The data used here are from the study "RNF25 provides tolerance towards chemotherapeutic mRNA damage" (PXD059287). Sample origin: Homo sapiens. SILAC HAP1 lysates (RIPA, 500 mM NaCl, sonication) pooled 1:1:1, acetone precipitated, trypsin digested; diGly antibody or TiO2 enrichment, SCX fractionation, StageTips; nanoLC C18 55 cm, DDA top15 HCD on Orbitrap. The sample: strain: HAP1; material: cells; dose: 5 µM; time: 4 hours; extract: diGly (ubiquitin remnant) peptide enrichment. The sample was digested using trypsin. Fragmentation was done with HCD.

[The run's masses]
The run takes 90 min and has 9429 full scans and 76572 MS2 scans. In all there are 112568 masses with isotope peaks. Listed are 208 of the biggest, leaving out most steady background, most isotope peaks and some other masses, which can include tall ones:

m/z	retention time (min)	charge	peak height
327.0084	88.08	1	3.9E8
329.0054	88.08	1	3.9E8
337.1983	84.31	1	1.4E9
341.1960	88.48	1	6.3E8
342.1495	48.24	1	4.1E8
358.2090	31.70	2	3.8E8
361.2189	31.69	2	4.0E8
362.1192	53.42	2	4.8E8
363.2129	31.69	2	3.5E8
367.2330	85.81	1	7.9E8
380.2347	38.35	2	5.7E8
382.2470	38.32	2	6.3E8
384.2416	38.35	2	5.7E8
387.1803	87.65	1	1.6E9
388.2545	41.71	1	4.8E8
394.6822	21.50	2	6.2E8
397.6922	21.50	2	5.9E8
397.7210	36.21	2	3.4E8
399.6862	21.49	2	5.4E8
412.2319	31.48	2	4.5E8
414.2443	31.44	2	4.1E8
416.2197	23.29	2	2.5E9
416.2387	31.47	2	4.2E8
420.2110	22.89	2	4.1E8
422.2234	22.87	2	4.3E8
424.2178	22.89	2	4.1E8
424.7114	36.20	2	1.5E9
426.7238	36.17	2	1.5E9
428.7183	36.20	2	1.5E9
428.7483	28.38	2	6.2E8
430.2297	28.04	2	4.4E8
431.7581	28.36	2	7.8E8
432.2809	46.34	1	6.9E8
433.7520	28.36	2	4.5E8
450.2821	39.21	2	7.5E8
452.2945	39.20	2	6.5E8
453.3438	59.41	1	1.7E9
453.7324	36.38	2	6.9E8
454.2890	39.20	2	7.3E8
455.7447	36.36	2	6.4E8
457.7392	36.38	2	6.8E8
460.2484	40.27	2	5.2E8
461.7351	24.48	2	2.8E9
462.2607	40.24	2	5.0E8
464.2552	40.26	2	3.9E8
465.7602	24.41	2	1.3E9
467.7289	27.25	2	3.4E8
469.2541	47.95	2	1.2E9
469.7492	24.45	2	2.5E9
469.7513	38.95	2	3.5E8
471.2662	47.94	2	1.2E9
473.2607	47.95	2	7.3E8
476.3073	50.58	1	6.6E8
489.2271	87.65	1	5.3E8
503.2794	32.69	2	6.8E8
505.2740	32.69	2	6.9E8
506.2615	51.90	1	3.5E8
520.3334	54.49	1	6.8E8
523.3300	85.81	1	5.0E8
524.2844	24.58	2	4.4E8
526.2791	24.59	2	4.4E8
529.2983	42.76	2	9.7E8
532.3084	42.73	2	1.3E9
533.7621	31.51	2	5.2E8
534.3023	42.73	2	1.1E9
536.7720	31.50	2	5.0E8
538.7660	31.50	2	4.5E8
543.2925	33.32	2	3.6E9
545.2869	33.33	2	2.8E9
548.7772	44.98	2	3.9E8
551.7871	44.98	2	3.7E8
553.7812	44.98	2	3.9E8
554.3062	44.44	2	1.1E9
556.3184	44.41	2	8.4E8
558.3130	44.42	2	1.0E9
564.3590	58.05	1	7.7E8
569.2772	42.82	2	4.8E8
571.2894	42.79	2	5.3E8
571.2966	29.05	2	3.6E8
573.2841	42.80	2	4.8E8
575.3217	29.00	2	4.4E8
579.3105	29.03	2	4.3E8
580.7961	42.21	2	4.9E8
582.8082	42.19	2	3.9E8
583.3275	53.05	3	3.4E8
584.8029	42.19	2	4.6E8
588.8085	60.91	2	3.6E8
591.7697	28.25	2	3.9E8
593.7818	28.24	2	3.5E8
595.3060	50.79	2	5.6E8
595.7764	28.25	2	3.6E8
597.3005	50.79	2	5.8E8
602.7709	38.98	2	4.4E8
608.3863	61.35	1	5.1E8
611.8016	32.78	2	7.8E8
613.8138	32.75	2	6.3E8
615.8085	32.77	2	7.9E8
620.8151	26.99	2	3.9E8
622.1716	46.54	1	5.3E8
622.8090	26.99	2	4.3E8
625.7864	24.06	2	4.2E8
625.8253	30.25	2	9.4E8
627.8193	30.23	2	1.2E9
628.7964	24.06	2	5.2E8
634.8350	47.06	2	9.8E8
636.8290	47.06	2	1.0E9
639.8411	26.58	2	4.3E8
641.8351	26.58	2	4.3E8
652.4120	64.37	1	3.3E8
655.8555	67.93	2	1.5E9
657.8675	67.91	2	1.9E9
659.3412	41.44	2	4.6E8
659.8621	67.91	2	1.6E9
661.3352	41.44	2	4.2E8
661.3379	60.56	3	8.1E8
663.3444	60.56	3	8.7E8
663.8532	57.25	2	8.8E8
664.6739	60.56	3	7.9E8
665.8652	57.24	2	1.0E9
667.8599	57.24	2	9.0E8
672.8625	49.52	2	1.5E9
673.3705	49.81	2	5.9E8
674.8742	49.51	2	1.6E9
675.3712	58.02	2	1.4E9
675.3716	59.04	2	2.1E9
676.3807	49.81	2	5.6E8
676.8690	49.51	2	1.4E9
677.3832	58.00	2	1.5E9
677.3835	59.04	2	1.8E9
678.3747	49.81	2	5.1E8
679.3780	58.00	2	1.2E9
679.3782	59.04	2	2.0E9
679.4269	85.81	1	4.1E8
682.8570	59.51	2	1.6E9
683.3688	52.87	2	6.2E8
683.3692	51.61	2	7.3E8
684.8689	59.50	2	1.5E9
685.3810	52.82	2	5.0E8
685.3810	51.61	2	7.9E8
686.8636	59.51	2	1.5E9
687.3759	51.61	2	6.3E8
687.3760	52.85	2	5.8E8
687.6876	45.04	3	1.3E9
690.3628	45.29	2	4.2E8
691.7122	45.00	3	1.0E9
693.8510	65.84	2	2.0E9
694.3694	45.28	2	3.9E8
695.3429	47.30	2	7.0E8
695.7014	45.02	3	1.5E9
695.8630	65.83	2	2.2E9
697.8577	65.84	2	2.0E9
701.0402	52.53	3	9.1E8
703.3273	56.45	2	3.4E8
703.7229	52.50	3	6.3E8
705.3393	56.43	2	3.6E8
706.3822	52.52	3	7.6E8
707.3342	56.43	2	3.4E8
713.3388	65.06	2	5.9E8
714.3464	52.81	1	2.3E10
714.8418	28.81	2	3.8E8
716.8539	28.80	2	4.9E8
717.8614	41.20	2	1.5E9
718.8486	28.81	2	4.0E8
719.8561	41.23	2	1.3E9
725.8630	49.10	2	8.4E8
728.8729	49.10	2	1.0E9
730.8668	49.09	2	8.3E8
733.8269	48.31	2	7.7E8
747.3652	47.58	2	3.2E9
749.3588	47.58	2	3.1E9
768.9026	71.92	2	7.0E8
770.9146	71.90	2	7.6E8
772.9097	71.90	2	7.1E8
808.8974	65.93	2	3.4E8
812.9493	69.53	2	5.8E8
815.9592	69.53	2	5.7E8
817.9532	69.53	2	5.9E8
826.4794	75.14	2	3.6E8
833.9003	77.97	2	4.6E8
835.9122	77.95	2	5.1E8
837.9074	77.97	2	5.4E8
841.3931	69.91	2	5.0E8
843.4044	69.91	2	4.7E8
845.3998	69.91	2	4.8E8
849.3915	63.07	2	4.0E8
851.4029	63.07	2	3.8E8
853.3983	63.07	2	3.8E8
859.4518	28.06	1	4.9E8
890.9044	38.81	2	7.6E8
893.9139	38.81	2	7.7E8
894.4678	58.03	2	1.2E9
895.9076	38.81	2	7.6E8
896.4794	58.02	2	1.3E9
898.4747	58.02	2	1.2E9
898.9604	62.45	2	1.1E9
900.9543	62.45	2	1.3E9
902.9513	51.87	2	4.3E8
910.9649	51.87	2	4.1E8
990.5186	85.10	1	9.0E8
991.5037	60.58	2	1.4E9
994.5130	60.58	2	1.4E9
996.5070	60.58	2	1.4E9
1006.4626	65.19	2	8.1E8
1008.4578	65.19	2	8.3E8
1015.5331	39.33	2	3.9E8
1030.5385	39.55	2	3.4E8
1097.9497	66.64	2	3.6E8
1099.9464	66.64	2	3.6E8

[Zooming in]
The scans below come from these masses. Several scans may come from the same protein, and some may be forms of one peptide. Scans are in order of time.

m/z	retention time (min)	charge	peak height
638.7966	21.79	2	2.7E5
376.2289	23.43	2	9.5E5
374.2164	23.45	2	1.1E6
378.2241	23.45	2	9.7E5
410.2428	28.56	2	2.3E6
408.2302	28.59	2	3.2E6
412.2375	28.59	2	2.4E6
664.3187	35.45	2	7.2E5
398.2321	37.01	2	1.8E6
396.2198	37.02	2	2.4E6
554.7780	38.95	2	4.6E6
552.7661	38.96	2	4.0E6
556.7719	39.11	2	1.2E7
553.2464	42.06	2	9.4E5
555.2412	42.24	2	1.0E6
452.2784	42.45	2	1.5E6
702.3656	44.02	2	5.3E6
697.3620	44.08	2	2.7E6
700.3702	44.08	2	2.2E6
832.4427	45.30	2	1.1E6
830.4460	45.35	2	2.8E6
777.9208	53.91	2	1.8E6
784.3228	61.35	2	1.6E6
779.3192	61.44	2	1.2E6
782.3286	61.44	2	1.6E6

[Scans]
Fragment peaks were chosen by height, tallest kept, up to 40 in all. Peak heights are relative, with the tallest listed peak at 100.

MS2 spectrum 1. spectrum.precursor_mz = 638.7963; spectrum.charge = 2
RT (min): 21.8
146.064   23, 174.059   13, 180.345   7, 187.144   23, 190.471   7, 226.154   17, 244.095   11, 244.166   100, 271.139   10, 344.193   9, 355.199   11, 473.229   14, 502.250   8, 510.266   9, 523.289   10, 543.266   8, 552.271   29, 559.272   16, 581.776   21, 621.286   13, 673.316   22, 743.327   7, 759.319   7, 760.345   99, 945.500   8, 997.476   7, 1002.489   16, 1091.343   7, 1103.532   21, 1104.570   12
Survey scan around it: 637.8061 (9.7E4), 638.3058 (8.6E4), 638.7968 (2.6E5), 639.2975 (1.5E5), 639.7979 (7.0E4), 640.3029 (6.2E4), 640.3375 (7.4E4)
Candidate peptides:
#1 (+42.01)-MTK(+114.04)SNGEEPK [near certain]
Fragment assignments:
m/z 146.06: a1
m/z 174.06: b1
m/z 226.15: y2-H2O
m/z 244.17: y2
m/z 271.14: y5-H2O(2+)
m/z 344.19: internal-TK(+114.04)
m/z 355.20: y3-H2O
m/z 502.25: y4
m/z 543.27: y9-H2O(2+)
m/z 552.27: y9(2+)
m/z 559.27: y5
m/z 673.32: y6
m/z 743.33: y7-NH3
m/z 760.35: y7
m/z 1002.49: y8
m/z 1103.53: y9

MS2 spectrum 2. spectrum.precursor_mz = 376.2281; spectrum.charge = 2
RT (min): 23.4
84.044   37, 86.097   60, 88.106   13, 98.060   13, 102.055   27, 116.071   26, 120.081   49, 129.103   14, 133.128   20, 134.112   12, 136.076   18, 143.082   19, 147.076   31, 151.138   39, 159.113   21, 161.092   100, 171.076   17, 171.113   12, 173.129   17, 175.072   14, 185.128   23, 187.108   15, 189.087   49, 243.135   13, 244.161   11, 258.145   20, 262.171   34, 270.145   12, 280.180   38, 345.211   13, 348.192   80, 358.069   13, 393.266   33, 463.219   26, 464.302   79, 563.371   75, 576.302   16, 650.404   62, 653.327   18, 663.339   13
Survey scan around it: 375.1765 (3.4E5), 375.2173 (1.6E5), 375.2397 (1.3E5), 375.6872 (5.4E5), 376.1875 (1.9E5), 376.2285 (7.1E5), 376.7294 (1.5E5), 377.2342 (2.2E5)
Candidate peptides:
#1 TSVALEK(+4.03) [near certain]
Fragment assignments:
m/z 84.04: immonium E-H2O
m/z 86.10: immonium L/I
m/z 102.06: immonium E
m/z 133.13: y1-H2O
m/z 134.11: y1-NH3
m/z 151.14: y1
m/z 159.11: internal-SV-CO
m/z 161.09: a2
m/z 171.08: b2-H2O
m/z 171.11: internal-VA
m/z 185.13: internal-AL
m/z 187.11: internal-SV
m/z 189.09: b2
m/z 243.14: internal-LE
m/z 258.15: internal-SVA
m/z 262.17: y2-H2O
m/z 270.15: b3-H2O
m/z 280.18: y2
m/z 393.27: y3
m/z 464.30: y4
m/z 563.37: y5
m/z 650.40: y6

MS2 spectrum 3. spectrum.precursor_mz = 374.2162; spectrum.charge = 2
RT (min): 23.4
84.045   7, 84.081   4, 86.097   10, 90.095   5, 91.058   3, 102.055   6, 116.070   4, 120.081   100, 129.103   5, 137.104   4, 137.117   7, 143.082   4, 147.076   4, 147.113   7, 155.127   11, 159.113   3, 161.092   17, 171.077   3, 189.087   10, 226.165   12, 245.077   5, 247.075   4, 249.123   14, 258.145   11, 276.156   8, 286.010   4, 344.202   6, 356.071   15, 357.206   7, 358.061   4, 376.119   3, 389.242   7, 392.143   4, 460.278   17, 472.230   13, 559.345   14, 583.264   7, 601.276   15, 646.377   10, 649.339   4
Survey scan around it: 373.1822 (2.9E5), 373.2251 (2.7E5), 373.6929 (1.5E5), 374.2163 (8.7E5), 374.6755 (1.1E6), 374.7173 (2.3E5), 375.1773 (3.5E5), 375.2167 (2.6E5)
Compared with scan 2, this peptide measures about 4.02 Da lighter. Shared peaks include scan 2's b2. Moved by the same mass: scan 2's y1 to 147.11, y2 to 276.16, y3 to 389.24, y4 to 460.28, y5 to 559.35.
Candidate peptides:
#1 TSVALEK [near certain]
Fragment assignments:
m/z 84.05: immonium E-H2O
m/z 84.08: immonium K-NH3
m/z 86.10: immonium L/I
m/z 102.06: immonium E
m/z 129.10: y1-H2O
m/z 147.11: y1
m/z 161.09: a2
m/z 171.08: b2-H2O
m/z 189.09: b2
m/z 258.15: y2-H2O
m/z 276.16: y2
m/z 389.24: y3
m/z 460.28: y4
m/z 559.35: y5
m/z 646.38: y6

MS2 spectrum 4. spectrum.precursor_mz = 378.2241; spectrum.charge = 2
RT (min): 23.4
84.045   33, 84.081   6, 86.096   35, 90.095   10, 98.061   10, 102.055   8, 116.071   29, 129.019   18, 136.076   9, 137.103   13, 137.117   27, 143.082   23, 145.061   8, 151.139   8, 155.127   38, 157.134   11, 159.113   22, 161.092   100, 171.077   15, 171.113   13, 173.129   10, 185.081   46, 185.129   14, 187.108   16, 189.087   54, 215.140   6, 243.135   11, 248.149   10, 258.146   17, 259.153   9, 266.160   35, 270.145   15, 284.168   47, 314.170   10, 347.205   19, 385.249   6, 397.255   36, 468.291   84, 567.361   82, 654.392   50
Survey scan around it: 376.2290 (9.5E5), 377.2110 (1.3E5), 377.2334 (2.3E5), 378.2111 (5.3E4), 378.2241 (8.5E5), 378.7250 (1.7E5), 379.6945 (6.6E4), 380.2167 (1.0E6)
Compared with scan 3, this peptide measures about 8.02 Da heavier. Shared peaks include scan 3's b2. Moved by the same mass: that scan's y1 to 155.13, y2 to 284.17, y3 to 397.26, y4 to 468.29, y5 to 567.36.
Candidate peptides:
#1 TSVALEK(+8.01) [near certain]
Fragment assignments:
m/z 84.05: immonium E-H2O
m/z 86.10: immonium L/I
m/z 102.06: immonium E
m/z 137.12: y1-H2O
m/z 155.13: y1
m/z 157.13: internal-AL-CO
m/z 159.11: internal-SV-CO
m/z 161.09: a2
m/z 171.08: b2-H2O
m/z 171.11: internal-VA
m/z 185.13: internal-AL
m/z 187.11: internal-SV
m/z 189.09: b2
m/z 215.14: internal-LE-CO
m/z 243.14: internal-LE
m/z 258.15: internal-SVA
m/z 266.16: y2-H2O
m/z 270.15: b3-H2O
m/z 284.17: y2
m/z 314.17: internal-ALE
m/z 397.26: y3
m/z 468.29: y4
m/z 567.36: y5
m/z 654.39: y6

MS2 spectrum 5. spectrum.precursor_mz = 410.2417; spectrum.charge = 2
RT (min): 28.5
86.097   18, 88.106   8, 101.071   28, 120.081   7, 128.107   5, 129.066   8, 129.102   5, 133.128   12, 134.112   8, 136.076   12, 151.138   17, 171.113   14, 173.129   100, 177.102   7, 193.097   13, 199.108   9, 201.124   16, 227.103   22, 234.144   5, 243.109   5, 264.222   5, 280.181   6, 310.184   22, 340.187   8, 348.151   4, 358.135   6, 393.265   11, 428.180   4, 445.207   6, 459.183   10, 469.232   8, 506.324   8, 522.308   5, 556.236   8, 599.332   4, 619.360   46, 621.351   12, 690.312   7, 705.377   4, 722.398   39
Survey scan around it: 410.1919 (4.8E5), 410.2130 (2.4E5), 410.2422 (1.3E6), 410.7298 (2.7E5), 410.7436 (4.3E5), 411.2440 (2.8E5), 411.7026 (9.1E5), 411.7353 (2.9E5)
Candidate peptides:
#1 TVPEIEK(+4.03) [near certain]
Fragment assignments:
m/z 86.10: immonium L/I
m/z 133.13: y1-H2O
m/z 134.11: y1-NH3
m/z 151.14: y1
m/z 173.13: a2
m/z 199.11: internal-PE-CO
m/z 201.12: b2
m/z 227.10: internal-PE
m/z 280.18: y2
m/z 310.18: y5(2+)
m/z 340.19: internal-PEI
m/z 393.27: y3
m/z 469.23: internal-PEIE
m/z 522.31: y4
m/z 619.36: y5

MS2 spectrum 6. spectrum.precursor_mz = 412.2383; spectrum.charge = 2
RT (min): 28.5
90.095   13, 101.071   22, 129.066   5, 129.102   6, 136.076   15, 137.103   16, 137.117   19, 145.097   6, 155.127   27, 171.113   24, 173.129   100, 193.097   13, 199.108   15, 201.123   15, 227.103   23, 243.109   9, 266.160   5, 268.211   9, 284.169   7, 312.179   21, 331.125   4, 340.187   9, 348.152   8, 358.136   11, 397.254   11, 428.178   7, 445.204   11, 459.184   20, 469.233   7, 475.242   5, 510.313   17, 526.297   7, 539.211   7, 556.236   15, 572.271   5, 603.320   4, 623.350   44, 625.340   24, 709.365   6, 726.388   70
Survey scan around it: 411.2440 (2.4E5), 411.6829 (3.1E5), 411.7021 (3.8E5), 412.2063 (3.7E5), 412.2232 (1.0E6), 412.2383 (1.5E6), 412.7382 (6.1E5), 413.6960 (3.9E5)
Against scan 5, this peptide measures about 3.99 Da heavier. Recurring here: that scan's b2. Moved by the same mass: scan 5's y1 to 155.13, y2 to 284.17, y3 to 397.25, y4 to 526.30, y5 to 623.35.
Candidate peptides:
#1 TVPEIEK(+8.01) [near certain]
Fragment assignments:
m/z 137.12: y1-H2O
m/z 155.13: y1
m/z 173.13: a2
m/z 201.12: b2
m/z 266.16: y2-H2O
m/z 284.17: y2
m/z 312.18: y5(2+)
m/z 340.19: internal-PEI
m/z 397.25: y3
m/z 469.23: internal-PEIE
m/z 526.30: y4
m/z 623.35: y5

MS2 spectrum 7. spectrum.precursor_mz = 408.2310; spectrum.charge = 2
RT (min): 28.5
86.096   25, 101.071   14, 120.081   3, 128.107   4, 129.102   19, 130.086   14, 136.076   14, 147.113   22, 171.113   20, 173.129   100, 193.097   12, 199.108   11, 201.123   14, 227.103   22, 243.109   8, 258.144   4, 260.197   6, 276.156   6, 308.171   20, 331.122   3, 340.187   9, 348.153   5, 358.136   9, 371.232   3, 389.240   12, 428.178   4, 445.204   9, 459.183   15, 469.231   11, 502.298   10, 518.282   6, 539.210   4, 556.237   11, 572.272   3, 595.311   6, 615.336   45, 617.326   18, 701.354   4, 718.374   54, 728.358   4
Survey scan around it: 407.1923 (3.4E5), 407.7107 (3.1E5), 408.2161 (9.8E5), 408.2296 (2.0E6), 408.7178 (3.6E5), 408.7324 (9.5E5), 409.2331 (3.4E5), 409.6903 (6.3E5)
Relative to scan 5, this peptide measures about 4.02 Da lighter. The peaks in common include scan 5's b2. Moved by the same mass: that scan's y1 to 147.11, y2 to 276.16, y3 to 389.24, y4 to 518.28, y5 to 615.34.
Candidate peptides:
#1 TVPEIEK [near certain]
Fragment assignments:
m/z 86.10: immonium L/I
m/z 129.10: y1-H2O
m/z 130.09: y1-NH3
m/z 147.11: y1
m/z 173.13: a2
m/z 199.11: internal-PE-CO
m/z 201.12: b2
m/z 227.10: internal-PE
m/z 258.14: y2-H2O
m/z 276.16: y2
m/z 308.17: y5(2+)
m/z 340.19: internal-PEI
m/z 371.23: y3-H2O
m/z 389.24: y3
m/z 469.23: internal-PEIE
m/z 518.28: y4
m/z 615.34: y5

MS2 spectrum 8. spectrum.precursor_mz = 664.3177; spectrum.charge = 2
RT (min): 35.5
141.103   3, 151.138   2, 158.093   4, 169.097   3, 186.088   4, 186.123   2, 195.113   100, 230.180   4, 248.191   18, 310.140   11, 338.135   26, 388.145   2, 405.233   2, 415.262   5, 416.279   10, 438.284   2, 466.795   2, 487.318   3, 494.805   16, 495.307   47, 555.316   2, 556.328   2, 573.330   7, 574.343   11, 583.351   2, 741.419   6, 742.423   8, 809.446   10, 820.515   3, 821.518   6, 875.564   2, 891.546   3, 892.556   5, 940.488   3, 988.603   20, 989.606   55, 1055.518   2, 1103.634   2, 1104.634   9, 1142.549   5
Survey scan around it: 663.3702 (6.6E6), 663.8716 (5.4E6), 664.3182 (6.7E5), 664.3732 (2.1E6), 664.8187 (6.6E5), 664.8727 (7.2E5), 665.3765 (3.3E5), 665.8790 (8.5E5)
Candidate peptides:
#1 NASDMPETITSR(+6.02) [likely]
Fragment assignments:
m/z 158.09: a2
m/z 186.09: b2
m/z 388.15: b4
m/z 405.23: y7(2+)
m/z 583.35: y5
m/z 809.45: y7
m/z 940.49: y8
m/z 1055.52: y9
m/z 1142.55: y10

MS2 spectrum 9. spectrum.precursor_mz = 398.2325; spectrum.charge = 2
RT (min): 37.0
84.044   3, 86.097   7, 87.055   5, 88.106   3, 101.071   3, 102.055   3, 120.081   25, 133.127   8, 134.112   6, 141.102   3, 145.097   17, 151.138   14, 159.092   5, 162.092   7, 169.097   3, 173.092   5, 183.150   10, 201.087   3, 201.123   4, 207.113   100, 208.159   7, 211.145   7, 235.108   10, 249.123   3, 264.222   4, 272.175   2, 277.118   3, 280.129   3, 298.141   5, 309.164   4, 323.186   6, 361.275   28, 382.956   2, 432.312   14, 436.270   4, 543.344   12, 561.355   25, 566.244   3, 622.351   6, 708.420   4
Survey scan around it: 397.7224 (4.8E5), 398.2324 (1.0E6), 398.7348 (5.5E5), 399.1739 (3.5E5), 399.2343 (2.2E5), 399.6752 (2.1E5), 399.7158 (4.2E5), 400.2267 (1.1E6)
Candidate peptides:
#1 SFEAPIK(+4.03) [near certain]
Fragment assignments:
m/z 84.04: immonium E-H2O
m/z 86.10: immonium L/I
m/z 102.06: immonium E
m/z 120.08: immonium F
m/z 133.13: y1-H2O
m/z 134.11: y1-NH3
m/z 141.10: internal-AP-CO
m/z 151.14: y1
m/z 169.10: internal-AP
m/z 173.09: internal-EA-CO
m/z 183.15: internal-PI-CO
m/z 201.09: internal-EA
m/z 207.11: a2
m/z 211.15: internal-PI
m/z 235.11: b2
m/z 249.12: internal-FE-CO
m/z 264.22: y2
m/z 272.18: y5-H2O(2+)
m/z 277.12: internal-FE
m/z 280.13: internal-EAP-H2O
m/z 298.14: internal-EAP
m/z 361.28: y3
m/z 432.31: y4
m/z 543.34: y5-H2O
m/z 561.36: y5
m/z 708.42: y6

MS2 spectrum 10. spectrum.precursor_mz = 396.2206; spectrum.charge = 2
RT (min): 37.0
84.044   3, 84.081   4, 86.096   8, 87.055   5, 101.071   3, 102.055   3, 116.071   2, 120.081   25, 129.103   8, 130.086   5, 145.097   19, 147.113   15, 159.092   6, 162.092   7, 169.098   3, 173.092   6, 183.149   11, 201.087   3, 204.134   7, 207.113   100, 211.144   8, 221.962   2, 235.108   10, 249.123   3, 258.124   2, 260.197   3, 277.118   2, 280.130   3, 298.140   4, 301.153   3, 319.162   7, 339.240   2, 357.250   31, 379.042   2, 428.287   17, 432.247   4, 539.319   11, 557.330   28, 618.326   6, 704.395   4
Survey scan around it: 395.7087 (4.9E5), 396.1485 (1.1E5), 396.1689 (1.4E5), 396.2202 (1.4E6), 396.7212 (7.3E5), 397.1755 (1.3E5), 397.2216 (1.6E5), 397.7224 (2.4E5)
Compared with scan 9, this peptide measures about 4.02 Da lighter. The peaks in common include scan 9's b2. Shifted by that mass: that scan's y1 to 147.11, y2 to 260.20, y3 to 357.25, y4 to 428.29, y5 to 557.33.
Candidate peptides:
#1 SFEAPIK [near certain]
Fragment assignments:
m/z 84.04: immonium E-H2O
m/z 84.08: immonium K-NH3
m/z 86.10: immonium L/I
m/z 102.06: immonium E
m/z 120.08: immonium F
m/z 129.10: y1-H2O
m/z 130.09: y1-NH3
m/z 147.11: y1
m/z 169.10: internal-AP
m/z 173.09: internal-EA-CO
m/z 183.15: internal-PI-CO
m/z 201.09: internal-EA
m/z 207.11: a2
m/z 211.14: internal-PI
m/z 235.11: b2
m/z 249.12: internal-FE-CO
m/z 260.20: y2
m/z 277.12: internal-FE
m/z 280.13: internal-EAP-H2O
m/z 298.14: internal-EAP
m/z 339.24: y3-H2O
m/z 357.25: y3
m/z 428.29: y4
m/z 539.32: y5-H2O
m/z 557.33: y5
m/z 704.40: y6

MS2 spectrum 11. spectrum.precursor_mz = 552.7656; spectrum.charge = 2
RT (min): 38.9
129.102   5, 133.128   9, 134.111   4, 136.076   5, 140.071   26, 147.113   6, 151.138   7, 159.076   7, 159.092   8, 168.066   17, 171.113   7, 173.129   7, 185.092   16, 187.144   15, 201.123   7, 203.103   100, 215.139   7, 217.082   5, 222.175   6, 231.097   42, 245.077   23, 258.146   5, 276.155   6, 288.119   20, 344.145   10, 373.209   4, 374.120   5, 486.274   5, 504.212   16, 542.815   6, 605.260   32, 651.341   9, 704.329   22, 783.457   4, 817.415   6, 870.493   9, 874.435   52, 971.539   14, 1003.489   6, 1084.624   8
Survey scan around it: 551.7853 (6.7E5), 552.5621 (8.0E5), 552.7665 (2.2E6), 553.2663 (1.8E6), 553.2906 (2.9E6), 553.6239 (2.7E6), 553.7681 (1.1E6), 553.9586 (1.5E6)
Candidate peptides:
#1 TEGLVTC[+125.0477]EK [very likely]
Fragment assignments:
m/z 129.10: y1-H2O
m/z 147.11: y1
m/z 171.11: internal-GL
m/z 173.13: internal-VT-CO
m/z 201.12: internal-VT
m/z 203.10: a2
m/z 231.10: b2
m/z 258.15: y2-H2O
m/z 276.16: y2
m/z 288.12: b3
m/z 504.21: y3
m/z 605.26: y4
m/z 704.33: y5
m/z 817.42: y6
m/z 874.44: y7

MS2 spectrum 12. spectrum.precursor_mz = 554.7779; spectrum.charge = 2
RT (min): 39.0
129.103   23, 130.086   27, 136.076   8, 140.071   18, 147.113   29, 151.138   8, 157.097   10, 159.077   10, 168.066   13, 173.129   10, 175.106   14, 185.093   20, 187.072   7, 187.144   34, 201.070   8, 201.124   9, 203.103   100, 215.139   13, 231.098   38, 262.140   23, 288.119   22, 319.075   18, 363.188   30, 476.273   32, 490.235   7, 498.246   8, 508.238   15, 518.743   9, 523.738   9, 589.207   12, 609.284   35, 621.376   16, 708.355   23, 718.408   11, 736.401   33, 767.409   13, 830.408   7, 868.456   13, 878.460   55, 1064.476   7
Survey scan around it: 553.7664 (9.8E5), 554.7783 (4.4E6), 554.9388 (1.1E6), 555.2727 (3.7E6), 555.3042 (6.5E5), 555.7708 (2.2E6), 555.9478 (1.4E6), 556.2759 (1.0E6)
Against scan 11, this peptide measures about 4.02 Da heavier. Recurring here: that scan's b2 and b3. Moved by the same mass: scan 11's y1 to 151.14, y3 to 508.24, y4 to 609.28, y5 to 708.36, y7 to 878.46.
Candidate peptides:
#1 TEGLVTC[+125.0477]EK[+4.0251] [very likely]
Fragment assignments:
m/z 151.14: y1
m/z 203.10: a2
m/z 231.10: b2
m/z 288.12: b3
m/z 508.24: y3
m/z 609.28: y4
m/z 708.36: y5
m/z 878.46: y7

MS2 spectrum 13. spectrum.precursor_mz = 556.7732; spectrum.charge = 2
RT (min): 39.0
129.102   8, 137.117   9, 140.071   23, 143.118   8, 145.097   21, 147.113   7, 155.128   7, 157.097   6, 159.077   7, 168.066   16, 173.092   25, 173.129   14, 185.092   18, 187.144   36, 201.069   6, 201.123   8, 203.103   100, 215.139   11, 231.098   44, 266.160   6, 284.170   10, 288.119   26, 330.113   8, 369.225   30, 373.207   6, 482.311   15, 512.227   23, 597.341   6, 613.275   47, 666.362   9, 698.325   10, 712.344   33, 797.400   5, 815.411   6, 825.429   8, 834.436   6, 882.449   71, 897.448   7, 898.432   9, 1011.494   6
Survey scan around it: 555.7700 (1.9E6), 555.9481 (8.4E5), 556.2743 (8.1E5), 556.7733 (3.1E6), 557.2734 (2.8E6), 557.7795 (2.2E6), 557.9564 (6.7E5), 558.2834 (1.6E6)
Compared with scan 11, this peptide measures about 8.02 Da heavier. Shared peaks include that scan's b2 and b3. Shifted by that mass: scan 11's y1 to 155.13, y2 to 284.17, y3 to 512.23, y4 to 613.28, y5 to 712.34.
Candidate peptides:
#1 TEGLVTC[+125.0477]EK[+8.0142] [very likely]
Fragment assignments:
m/z 137.12: y1-H2O
m/z 155.13: y1
m/z 173.13: internal-VT-CO
m/z 201.12: internal-VT
m/z 203.10: a2
m/z 231.10: b2
m/z 266.16: y2-H2O
m/z 284.17: y2
m/z 288.12: b3
m/z 330.11: internal-TC[+125.0477]
m/z 512.23: y3
m/z 613.28: y4
m/z 712.34: y5
m/z 825.43: y6
m/z 882.45: y7
m/z 1011.49: y8

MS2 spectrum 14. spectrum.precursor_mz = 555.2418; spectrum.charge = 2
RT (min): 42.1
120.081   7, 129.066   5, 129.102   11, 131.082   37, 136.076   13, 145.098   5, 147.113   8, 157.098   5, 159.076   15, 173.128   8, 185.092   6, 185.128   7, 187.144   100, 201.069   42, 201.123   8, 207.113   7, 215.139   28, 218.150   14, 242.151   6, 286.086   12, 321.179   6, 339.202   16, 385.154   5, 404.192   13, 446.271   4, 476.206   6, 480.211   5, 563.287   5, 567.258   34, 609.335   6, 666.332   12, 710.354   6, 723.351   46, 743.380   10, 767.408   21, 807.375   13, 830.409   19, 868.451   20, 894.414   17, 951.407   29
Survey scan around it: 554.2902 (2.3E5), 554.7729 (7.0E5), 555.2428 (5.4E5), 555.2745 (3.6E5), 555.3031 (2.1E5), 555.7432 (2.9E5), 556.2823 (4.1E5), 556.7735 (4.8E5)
Candidate peptides:
#1 SAC[+125.0477]GVC[+125.0477]PGR[+10.0083] [very likely]
Fragment assignments:
m/z 131.08: a2
m/z 159.08: b2
m/z 185.13: y1
m/z 242.15: y2
m/z 339.20: y3
m/z 385.15: internal-C[+125.0477]GV
m/z 476.21: y7(2+)
m/z 567.26: y4
m/z 666.33: y5
m/z 723.35: y6
m/z 951.41: y7

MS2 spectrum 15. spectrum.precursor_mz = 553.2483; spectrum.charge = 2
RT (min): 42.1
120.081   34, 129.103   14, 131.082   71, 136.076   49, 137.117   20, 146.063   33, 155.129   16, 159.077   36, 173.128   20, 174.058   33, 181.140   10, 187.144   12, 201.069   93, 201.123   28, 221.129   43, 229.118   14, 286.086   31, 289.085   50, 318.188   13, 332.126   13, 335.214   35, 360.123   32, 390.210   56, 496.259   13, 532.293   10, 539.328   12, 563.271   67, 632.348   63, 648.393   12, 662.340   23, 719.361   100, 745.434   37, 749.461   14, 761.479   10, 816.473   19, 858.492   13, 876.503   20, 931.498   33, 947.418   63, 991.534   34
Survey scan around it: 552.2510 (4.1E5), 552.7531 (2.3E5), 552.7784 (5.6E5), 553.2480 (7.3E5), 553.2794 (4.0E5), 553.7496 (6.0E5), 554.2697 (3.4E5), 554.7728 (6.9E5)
Against scan 14, this peptide measures about 3.99 Da lighter. The peaks in common include scan 14's b2. Moved by the same mass: scan 14's y1 to 181.14, y3 to 335.21, y4 to 563.27, y5 to 662.34, y6 to 719.36.
Candidate peptides:
#1 SAC[+125.0477]GVC[+125.0477]PGR[+6.0201] [very likely]
Fragment assignments:
m/z 131.08: a2
m/z 159.08: b2
m/z 181.14: y1
m/z 318.19: y3-NH3
m/z 335.21: y3
m/z 563.27: y4
m/z 662.34: y5
m/z 719.36: y6
m/z 947.42: y7

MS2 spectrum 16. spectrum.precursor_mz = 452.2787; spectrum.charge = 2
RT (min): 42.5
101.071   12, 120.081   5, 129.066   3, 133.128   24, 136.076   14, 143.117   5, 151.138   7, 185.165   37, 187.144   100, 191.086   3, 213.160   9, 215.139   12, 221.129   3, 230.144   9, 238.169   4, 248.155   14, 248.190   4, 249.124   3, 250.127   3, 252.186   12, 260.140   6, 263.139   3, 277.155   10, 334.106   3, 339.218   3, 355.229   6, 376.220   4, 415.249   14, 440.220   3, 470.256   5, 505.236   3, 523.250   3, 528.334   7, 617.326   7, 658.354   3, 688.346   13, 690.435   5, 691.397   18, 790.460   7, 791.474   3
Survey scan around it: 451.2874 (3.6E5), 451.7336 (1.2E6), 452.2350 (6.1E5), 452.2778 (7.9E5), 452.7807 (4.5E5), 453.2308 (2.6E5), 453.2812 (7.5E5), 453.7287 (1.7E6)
Candidate peptides:
#1 IVYLYTK(+4.03) [near certain]
Fragment assignments:
m/z 133.13: y1-H2O
m/z 136.08: immonium Y
m/z 151.14: y1
m/z 185.17: a2
m/z 213.16: b2
m/z 252.19: y2
m/z 376.22: b3
m/z 415.25: y3
m/z 440.22: internal-YLY
m/z 528.33: y4
m/z 691.40: y5
m/z 790.46: y6

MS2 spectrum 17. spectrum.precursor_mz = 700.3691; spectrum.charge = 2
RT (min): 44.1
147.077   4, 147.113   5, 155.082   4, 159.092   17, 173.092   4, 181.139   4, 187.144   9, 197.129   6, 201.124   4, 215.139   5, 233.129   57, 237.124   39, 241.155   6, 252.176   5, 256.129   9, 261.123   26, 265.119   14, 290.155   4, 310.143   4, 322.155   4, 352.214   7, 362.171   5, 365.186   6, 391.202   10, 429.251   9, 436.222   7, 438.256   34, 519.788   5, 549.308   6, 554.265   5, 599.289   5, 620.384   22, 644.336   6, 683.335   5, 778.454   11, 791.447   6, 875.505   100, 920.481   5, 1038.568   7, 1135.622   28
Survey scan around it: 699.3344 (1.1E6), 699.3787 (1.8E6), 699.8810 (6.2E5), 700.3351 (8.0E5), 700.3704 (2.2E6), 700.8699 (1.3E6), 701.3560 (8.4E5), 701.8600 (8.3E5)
Candidate peptides:
#1 TYPYPGTPITQR(+6.02) [near certain]
Fragment assignments:
m/z 155.08: internal-PG
m/z 181.14: y1
m/z 187.14: internal-IT-CO
m/z 197.13: internal-IT-H2O
m/z 215.14: internal-IT
m/z 233.13: internal-YP-CO
m/z 237.12: a2
m/z 256.13: internal-PGT
m/z 261.12: internal-YP
m/z 265.12: b2
m/z 352.21: y6-H2O(2+)
m/z 362.17: b3
m/z 429.25: y8-H2O(2+)
m/z 438.26: y8(2+)
m/z 519.79: y9(2+)
m/z 620.38: y5
m/z 778.45: y7
m/z 875.51: y8
m/z 1038.57: y9
m/z 1135.62: y10

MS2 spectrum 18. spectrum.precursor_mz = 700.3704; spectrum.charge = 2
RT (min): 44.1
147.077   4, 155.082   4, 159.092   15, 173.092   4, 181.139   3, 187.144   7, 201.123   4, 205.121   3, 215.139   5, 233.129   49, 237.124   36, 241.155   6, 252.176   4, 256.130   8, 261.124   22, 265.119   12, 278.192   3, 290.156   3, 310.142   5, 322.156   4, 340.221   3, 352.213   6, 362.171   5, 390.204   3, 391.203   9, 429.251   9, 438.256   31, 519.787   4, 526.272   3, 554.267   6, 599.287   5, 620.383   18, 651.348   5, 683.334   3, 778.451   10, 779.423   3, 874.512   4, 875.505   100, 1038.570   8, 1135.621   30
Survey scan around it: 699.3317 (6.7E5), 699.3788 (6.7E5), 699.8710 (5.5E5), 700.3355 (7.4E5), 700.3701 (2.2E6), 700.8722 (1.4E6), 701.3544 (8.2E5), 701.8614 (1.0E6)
The same precursor as scan 17 and at about the same time. Shared peaks include that scan's y1, y5, y7, y8, y8(2+), y9, y9(2+) and y10.
Candidate peptides:
#1 TYPYPGTPITQR(+6.02) [near certain]
Fragment assignments:
m/z 155.08: internal-PG
m/z 181.14: y1
m/z 187.14: internal-IT-CO
m/z 215.14: internal-IT
m/z 233.13: internal-YP-CO
m/z 237.12: a2
m/z 256.13: internal-PGT
m/z 261.12: internal-YP
m/z 265.12: b2
m/z 352.21: y6-H2O(2+)
m/z 362.17: b3
m/z 429.25: y8-H2O(2+)
m/z 438.26: y8(2+)
m/z 519.79: y9(2+)
m/z 620.38: y5
m/z 778.45: y7
m/z 875.51: y8
m/z 1038.57: y9
m/z 1135.62: y10

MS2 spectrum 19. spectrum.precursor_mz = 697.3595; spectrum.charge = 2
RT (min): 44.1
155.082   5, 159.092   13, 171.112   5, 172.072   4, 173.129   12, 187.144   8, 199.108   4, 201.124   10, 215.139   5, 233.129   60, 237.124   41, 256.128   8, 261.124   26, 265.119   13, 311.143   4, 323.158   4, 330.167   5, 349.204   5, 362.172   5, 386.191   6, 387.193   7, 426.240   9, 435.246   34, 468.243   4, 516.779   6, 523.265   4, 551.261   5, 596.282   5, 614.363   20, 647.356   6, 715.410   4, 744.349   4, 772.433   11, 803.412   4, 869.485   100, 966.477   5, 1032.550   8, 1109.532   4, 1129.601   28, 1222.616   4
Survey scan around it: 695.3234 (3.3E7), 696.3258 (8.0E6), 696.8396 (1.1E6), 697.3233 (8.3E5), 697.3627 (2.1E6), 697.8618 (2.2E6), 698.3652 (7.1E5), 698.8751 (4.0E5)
Relative to scan 17, the neutral mass is about 6.02 Da lighter. Recurring here: scan 17's b2 and b3. Moved by the same mass, divided by the ion's charge: scan 17's y5 to 614.36, y7 to 772.43, y8 to 869.49, y8(2+) to 435.25, y9 to 1032.55.
Candidate peptides:
#1 TYPYPGTPITQR [near certain]
Fragment assignments:
m/z 155.08: internal-PG
m/z 171.11: internal-TP-CO
m/z 187.14: internal-IT-CO
m/z 199.11: internal-TP
m/z 215.14: internal-IT
m/z 233.13: internal-YP-CO
m/z 237.12: a2
m/z 256.13: internal-PGT
m/z 261.12: internal-YP
m/z 265.12: b2
m/z 349.20: y6-H2O(2+)
m/z 362.17: b3
m/z 426.24: y8-H2O(2+)
m/z 435.25: y8(2+)
m/z 516.78: y9(2+)
m/z 614.36: y5
m/z 715.41: y6
m/z 772.43: y7
m/z 869.49: y8
m/z 1032.55: y9
m/z 1129.60: y10

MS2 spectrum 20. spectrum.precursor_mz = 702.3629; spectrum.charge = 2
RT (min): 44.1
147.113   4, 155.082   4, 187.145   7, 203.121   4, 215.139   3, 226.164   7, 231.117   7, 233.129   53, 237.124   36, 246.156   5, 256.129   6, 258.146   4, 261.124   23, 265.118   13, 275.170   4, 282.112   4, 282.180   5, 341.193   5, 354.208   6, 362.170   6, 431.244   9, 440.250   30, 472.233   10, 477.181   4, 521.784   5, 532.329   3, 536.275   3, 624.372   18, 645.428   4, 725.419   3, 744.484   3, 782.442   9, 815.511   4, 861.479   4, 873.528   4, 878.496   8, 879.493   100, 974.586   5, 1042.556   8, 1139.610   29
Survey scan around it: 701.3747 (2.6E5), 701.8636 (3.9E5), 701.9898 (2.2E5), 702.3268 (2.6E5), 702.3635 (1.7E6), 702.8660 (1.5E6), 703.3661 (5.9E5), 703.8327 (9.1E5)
Against scan 19, this peptide measures about 10.01 Da heavier. The peaks in common include that scan's b2 and b3. Shifted by that mass, divided by the ion's charge: that scan's y5 to 624.37, y6 to 725.42, y7 to 782.44, y8 to 879.49, y8(2+) to 440.25.
Candidate peptides:
#1 TYPYPGTPITQR(+10.01) [near certain]
Fragment assignments:
m/z 155.08: internal-PG
m/z 187.15: internal-IT-CO
m/z 215.14: internal-IT
m/z 233.13: internal-YP-CO
m/z 237.12: a2
m/z 256.13: internal-PGT
m/z 261.12: internal-YP
m/z 265.12: b2
m/z 354.21: y6-H2O(2+)
m/z 362.17: b3
m/z 431.24: y8-H2O(2+)
m/z 440.25: y8(2+)
m/z 521.78: y9(2+)
m/z 624.37: y5
m/z 725.42: y6
m/z 782.44: y7
m/z 861.48: y8-H2O
m/z 879.49: y8
m/z 1042.56: y9
m/z 1139.61: y10

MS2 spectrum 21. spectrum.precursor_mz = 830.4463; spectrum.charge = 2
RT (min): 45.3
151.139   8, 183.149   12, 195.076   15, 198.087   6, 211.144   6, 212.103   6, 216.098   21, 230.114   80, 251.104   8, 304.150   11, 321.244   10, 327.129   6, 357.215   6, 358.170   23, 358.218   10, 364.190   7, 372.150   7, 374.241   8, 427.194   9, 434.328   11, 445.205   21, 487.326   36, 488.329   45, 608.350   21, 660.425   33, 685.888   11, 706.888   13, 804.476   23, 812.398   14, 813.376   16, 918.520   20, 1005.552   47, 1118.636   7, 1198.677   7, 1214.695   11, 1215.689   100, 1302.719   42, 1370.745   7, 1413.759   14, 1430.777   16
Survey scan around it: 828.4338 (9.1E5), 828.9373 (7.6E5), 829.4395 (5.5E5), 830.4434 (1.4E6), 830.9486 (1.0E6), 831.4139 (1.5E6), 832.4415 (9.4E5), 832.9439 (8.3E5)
Candidate peptides:
#1 TQQSPISNGSPELGIK(+4.03) [near certain]
Fragment assignments:
m/z 151.14: y1
m/z 183.15: internal-PI-CO
m/z 198.09: internal-QS-H2O
m/z 211.14: internal-PI
m/z 212.10: b2-H2O
m/z 216.10: internal-QS
m/z 230.11: b2
m/z 321.24: y3
m/z 358.17: b3
m/z 427.19: b4-H2O
m/z 434.33: y4
m/z 445.21: b4
m/z 608.35: y12(2+)
m/z 660.43: y6
m/z 706.89: y14-H2O(2+)
m/z 804.48: y8
m/z 918.52: y9
m/z 1005.55: y10
m/z 1118.64: y11
m/z 1215.69: y12
m/z 1302.72: y13
m/z 1413.76: y14-NH3
m/z 1430.78: y14

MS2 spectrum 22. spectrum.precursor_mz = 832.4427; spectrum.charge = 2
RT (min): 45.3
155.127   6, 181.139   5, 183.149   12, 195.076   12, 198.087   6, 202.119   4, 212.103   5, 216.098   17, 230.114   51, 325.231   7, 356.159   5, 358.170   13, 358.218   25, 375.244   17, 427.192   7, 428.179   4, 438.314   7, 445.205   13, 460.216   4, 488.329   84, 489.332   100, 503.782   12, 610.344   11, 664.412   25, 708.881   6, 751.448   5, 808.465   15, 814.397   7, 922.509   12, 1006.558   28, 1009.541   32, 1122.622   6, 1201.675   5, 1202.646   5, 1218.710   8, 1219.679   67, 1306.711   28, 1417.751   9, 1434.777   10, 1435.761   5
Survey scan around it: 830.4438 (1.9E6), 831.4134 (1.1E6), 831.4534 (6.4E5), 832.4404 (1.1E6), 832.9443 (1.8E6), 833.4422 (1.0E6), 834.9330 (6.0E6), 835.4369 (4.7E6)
Relative to scan 21, this peptide measures about 3.99 Da heavier. Shared peaks include scan 21's b2, b3 and b4. Moved by the same mass: that scan's y1 to 155.13, y3 to 325.23, y4 to 438.31, y6 to 664.41, y8 to 808.47.
Candidate peptides:
#1 TQQSPISNGSPELGIK(+8.01) [near certain]
Fragment assignments:
m/z 155.13: y1
m/z 198.09: internal-QS-H2O
m/z 202.12: a2
m/z 212.10: b2-H2O
m/z 216.10: internal-QS
m/z 230.11: b2
m/z 325.23: y3
m/z 356.16: internal-NGSP
m/z 358.17: b3
m/z 427.19: b4-H2O
m/z 428.18: b4-NH3
m/z 438.31: y4
m/z 445.21: b4
m/z 610.34: y12(2+)
m/z 664.41: y6
m/z 708.88: y14-H2O(2+)
m/z 751.45: y7
m/z 808.47: y8
m/z 922.51: y9
m/z 1009.54: y10
m/z 1122.62: y11
m/z 1201.68: y12-H2O
m/z 1202.65: y12-NH3
m/z 1219.68: y12
m/z 1306.71: y13
m/z 1417.75: y14-NH3
m/z 1434.78: y14

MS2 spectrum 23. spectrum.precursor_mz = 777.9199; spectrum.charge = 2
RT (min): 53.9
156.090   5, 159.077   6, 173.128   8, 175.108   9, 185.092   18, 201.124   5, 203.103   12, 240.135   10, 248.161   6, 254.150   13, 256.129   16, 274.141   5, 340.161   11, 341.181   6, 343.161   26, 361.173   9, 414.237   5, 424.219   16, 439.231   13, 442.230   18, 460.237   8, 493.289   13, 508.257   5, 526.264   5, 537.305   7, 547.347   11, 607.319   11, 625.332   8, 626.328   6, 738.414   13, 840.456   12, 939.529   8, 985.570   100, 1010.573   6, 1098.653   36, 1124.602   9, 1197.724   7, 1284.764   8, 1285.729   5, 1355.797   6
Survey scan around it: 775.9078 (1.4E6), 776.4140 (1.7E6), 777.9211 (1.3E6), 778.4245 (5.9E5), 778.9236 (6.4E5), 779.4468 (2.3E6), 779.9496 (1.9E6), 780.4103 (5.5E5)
Candidate peptides: no confident match

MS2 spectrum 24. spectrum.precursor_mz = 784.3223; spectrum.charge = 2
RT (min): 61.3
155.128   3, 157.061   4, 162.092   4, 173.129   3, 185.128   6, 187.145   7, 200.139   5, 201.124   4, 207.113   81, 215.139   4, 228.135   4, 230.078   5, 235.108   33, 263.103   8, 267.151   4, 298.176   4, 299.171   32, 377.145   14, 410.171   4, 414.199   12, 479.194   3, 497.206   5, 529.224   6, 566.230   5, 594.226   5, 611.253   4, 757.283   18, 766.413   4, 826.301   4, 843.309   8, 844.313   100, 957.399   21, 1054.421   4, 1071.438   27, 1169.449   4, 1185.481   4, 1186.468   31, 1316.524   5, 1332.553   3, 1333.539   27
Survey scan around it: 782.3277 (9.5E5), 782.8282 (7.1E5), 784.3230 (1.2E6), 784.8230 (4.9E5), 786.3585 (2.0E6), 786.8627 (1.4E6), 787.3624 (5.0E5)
Candidate peptides:
#1 SFFDNISC[+125.0477]DDNR[+10.0083] [very likely]
Fragment assignments:
m/z 173.13: internal-IS-CO
m/z 185.13: y1
m/z 200.14: internal-NI-CO
m/z 201.12: internal-IS
m/z 207.11: a2
m/z 228.14: internal-NI
m/z 230.08: internal-DN
m/z 235.11: b2
m/z 263.10: internal-FD
m/z 299.17: y2
m/z 377.15: internal-FDN
m/z 410.17: internal-FFD
m/z 414.20: y3
m/z 497.21: b4
m/z 529.22: y4
m/z 594.23: b5-NH3
m/z 611.25: b5
m/z 757.28: y5
m/z 826.30: y6-H2O
m/z 844.31: y6
m/z 957.40: y7
m/z 1054.42: y8-NH3
m/z 1071.44: y8
m/z 1169.45: y9-NH3
m/z 1186.47: y9
m/z 1333.54: y10

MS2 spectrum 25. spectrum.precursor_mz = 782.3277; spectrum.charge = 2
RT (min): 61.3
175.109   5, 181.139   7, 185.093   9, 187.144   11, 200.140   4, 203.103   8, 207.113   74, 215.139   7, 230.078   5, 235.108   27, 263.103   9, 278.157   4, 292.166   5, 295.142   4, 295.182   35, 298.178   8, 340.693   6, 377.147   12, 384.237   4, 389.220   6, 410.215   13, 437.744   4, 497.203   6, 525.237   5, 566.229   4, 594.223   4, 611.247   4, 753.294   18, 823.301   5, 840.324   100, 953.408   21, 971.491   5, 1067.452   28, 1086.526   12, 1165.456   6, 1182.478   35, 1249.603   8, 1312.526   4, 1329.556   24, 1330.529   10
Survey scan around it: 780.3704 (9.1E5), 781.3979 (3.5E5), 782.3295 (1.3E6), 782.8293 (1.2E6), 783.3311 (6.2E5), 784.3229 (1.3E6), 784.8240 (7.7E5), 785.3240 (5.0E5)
Relative to scan 24, this peptide measures about 3.99 Da lighter. Shared peaks include that scan's b2, b4 and b5. Moved by the same mass: scan 24's y1 to 181.14, y2 to 295.18, y4 to 525.24, y5 to 753.29, y6 to 840.32.
Candidate peptides:
#1 SFFDNISC[+125.0477]DDNR[+6.0201] [very likely]
Fragment assignments:
m/z 181.14: y1
m/z 207.11: a2
m/z 230.08: internal-DN
m/z 235.11: b2
m/z 263.10: internal-FD
m/z 278.16: y2-NH3
m/z 295.14: internal-FF
m/z 295.18: y2
m/z 377.15: internal-FDN
m/z 497.20: b4
m/z 525.24: y4
m/z 594.22: b5-NH3
m/z 611.25: b5
m/z 753.29: y5
m/z 823.30: y6-NH3
m/z 840.32: y6
m/z 953.41: y7
m/z 1067.45: y8
m/z 1165.46: y9-NH3
m/z 1182.48: y9
m/z 1312.53: y10-NH3
m/z 1329.56: y10

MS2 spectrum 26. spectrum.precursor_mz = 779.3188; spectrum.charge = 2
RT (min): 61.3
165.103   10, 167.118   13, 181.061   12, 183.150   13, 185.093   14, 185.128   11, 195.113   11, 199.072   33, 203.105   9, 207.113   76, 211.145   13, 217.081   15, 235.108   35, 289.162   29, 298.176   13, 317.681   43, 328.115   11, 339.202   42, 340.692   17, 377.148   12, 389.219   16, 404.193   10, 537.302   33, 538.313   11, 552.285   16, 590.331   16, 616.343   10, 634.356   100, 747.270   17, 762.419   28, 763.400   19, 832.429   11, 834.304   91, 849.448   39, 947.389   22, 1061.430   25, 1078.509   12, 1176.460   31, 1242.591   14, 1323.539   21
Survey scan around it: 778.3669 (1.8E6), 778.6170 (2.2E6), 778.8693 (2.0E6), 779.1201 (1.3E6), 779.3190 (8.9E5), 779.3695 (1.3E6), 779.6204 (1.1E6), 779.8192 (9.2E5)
Relative to scan 25, the neutral mass is about 6.02 Da lighter. Shared peaks include scan 25's b2. Shifted by that mass: scan 25's y2 to 289.16, y5 to 747.27, y6 to 834.30, y7 to 947.39, y8 to 1061.43.
Candidate peptides:
#1 SFFDNISC[+125.0477]DDNR [very likely]
Fragment assignments:
m/z 207.11: a2
m/z 235.11: b2
m/z 289.16: y2
m/z 377.15: internal-FDN
m/z 404.19: y3
m/z 747.27: y5
m/z 834.30: y6
m/z 947.39: y7
m/z 1061.43: y8
m/z 1176.46: y9
m/z 1323.54: y10

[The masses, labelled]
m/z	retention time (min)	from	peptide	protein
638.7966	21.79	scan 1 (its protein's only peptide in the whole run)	(+42.01)-MTK(+114.04)SNGEEPK	SLC1A3 (rests on one peptide)
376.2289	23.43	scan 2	TSVALEK(+4.03)	ERCC2 (or a close relative)
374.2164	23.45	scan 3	TSVALEK	ERCC2 (or a close relative)
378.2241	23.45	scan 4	TSVALEK(+8.01)	ERCC2 (or a close relative)
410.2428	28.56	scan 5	TVPEIEK(+4.03)	ERCC2
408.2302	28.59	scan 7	TVPEIEK	ERCC2
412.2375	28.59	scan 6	TVPEIEK(+8.01)	ERCC2
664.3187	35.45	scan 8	NASDMPETITSR(+6.02) (uncertain)	HM13, if the peptide is right
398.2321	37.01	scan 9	SFEAPIK(+4.03)	HM13
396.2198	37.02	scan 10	SFEAPIK	HM13
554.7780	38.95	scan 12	TEGLVTC[+125.0477]EK[+4.0251]	ELF2
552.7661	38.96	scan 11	TEGLVTC[+125.0477]EK	ELF2
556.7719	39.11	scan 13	TEGLVTC[+125.0477]EK[+8.0142]	ELF2
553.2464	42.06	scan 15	SAC[+125.0477]GVC[+125.0477]PGR[+6.0201]	RPL34
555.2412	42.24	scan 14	SAC[+125.0477]GVC[+125.0477]PGR[+10.0083]	RPL34
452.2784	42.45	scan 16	IVYLYTK(+4.03)	RPL34
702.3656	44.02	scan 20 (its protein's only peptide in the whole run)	TYPYPGTPITQR(+10.01)	FBXO42 (rests on one peptide)
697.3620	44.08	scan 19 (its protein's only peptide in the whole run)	TYPYPGTPITQR	FBXO42 (rests on one peptide)
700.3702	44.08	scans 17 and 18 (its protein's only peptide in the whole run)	TYPYPGTPITQR(+6.02)	FBXO42 (rests on one peptide)
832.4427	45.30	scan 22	TQQSPISNGSPELGIK(+8.01)	ELF2
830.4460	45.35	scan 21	TQQSPISNGSPELGIK(+4.03)	ELF2
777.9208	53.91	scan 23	unknown	-
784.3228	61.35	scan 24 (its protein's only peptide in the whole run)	SFFDNISC[+125.0477]DDNR[+10.0083]	LSM14A (rests on one peptide)
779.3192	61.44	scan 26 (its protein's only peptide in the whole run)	SFFDNISC[+125.0477]DDNR	LSM14A (rests on one peptide)
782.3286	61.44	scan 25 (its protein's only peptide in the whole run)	SFFDNISC[+125.0477]DDNR[+6.0201]	LSM14A (rests on one peptide)

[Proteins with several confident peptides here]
- Scans 2, 3, 4, 5, 6 and 7: 2 peptides of General transcription and DNA repair factor IIH helicase subunit XPD (ERCC2, P18074). These scans cover residues 76-82 and 577-583 of its 760 residues. 1 of the peptides could also come from a close relative.
- Scans 11, 12, 13, 21 and 22: 2 peptides of ETS-related transcription factor Elf-2 (ELF2, Q15723). These scans cover residues 182-197 and 585-593 of its 593 residues.
- Scans 14, 15 and 16: 2 peptides of Large ribosomal subunit protein eL34 (RPL34, P49207). These scans cover residues 30-36 and 44-52 of its 117 residues.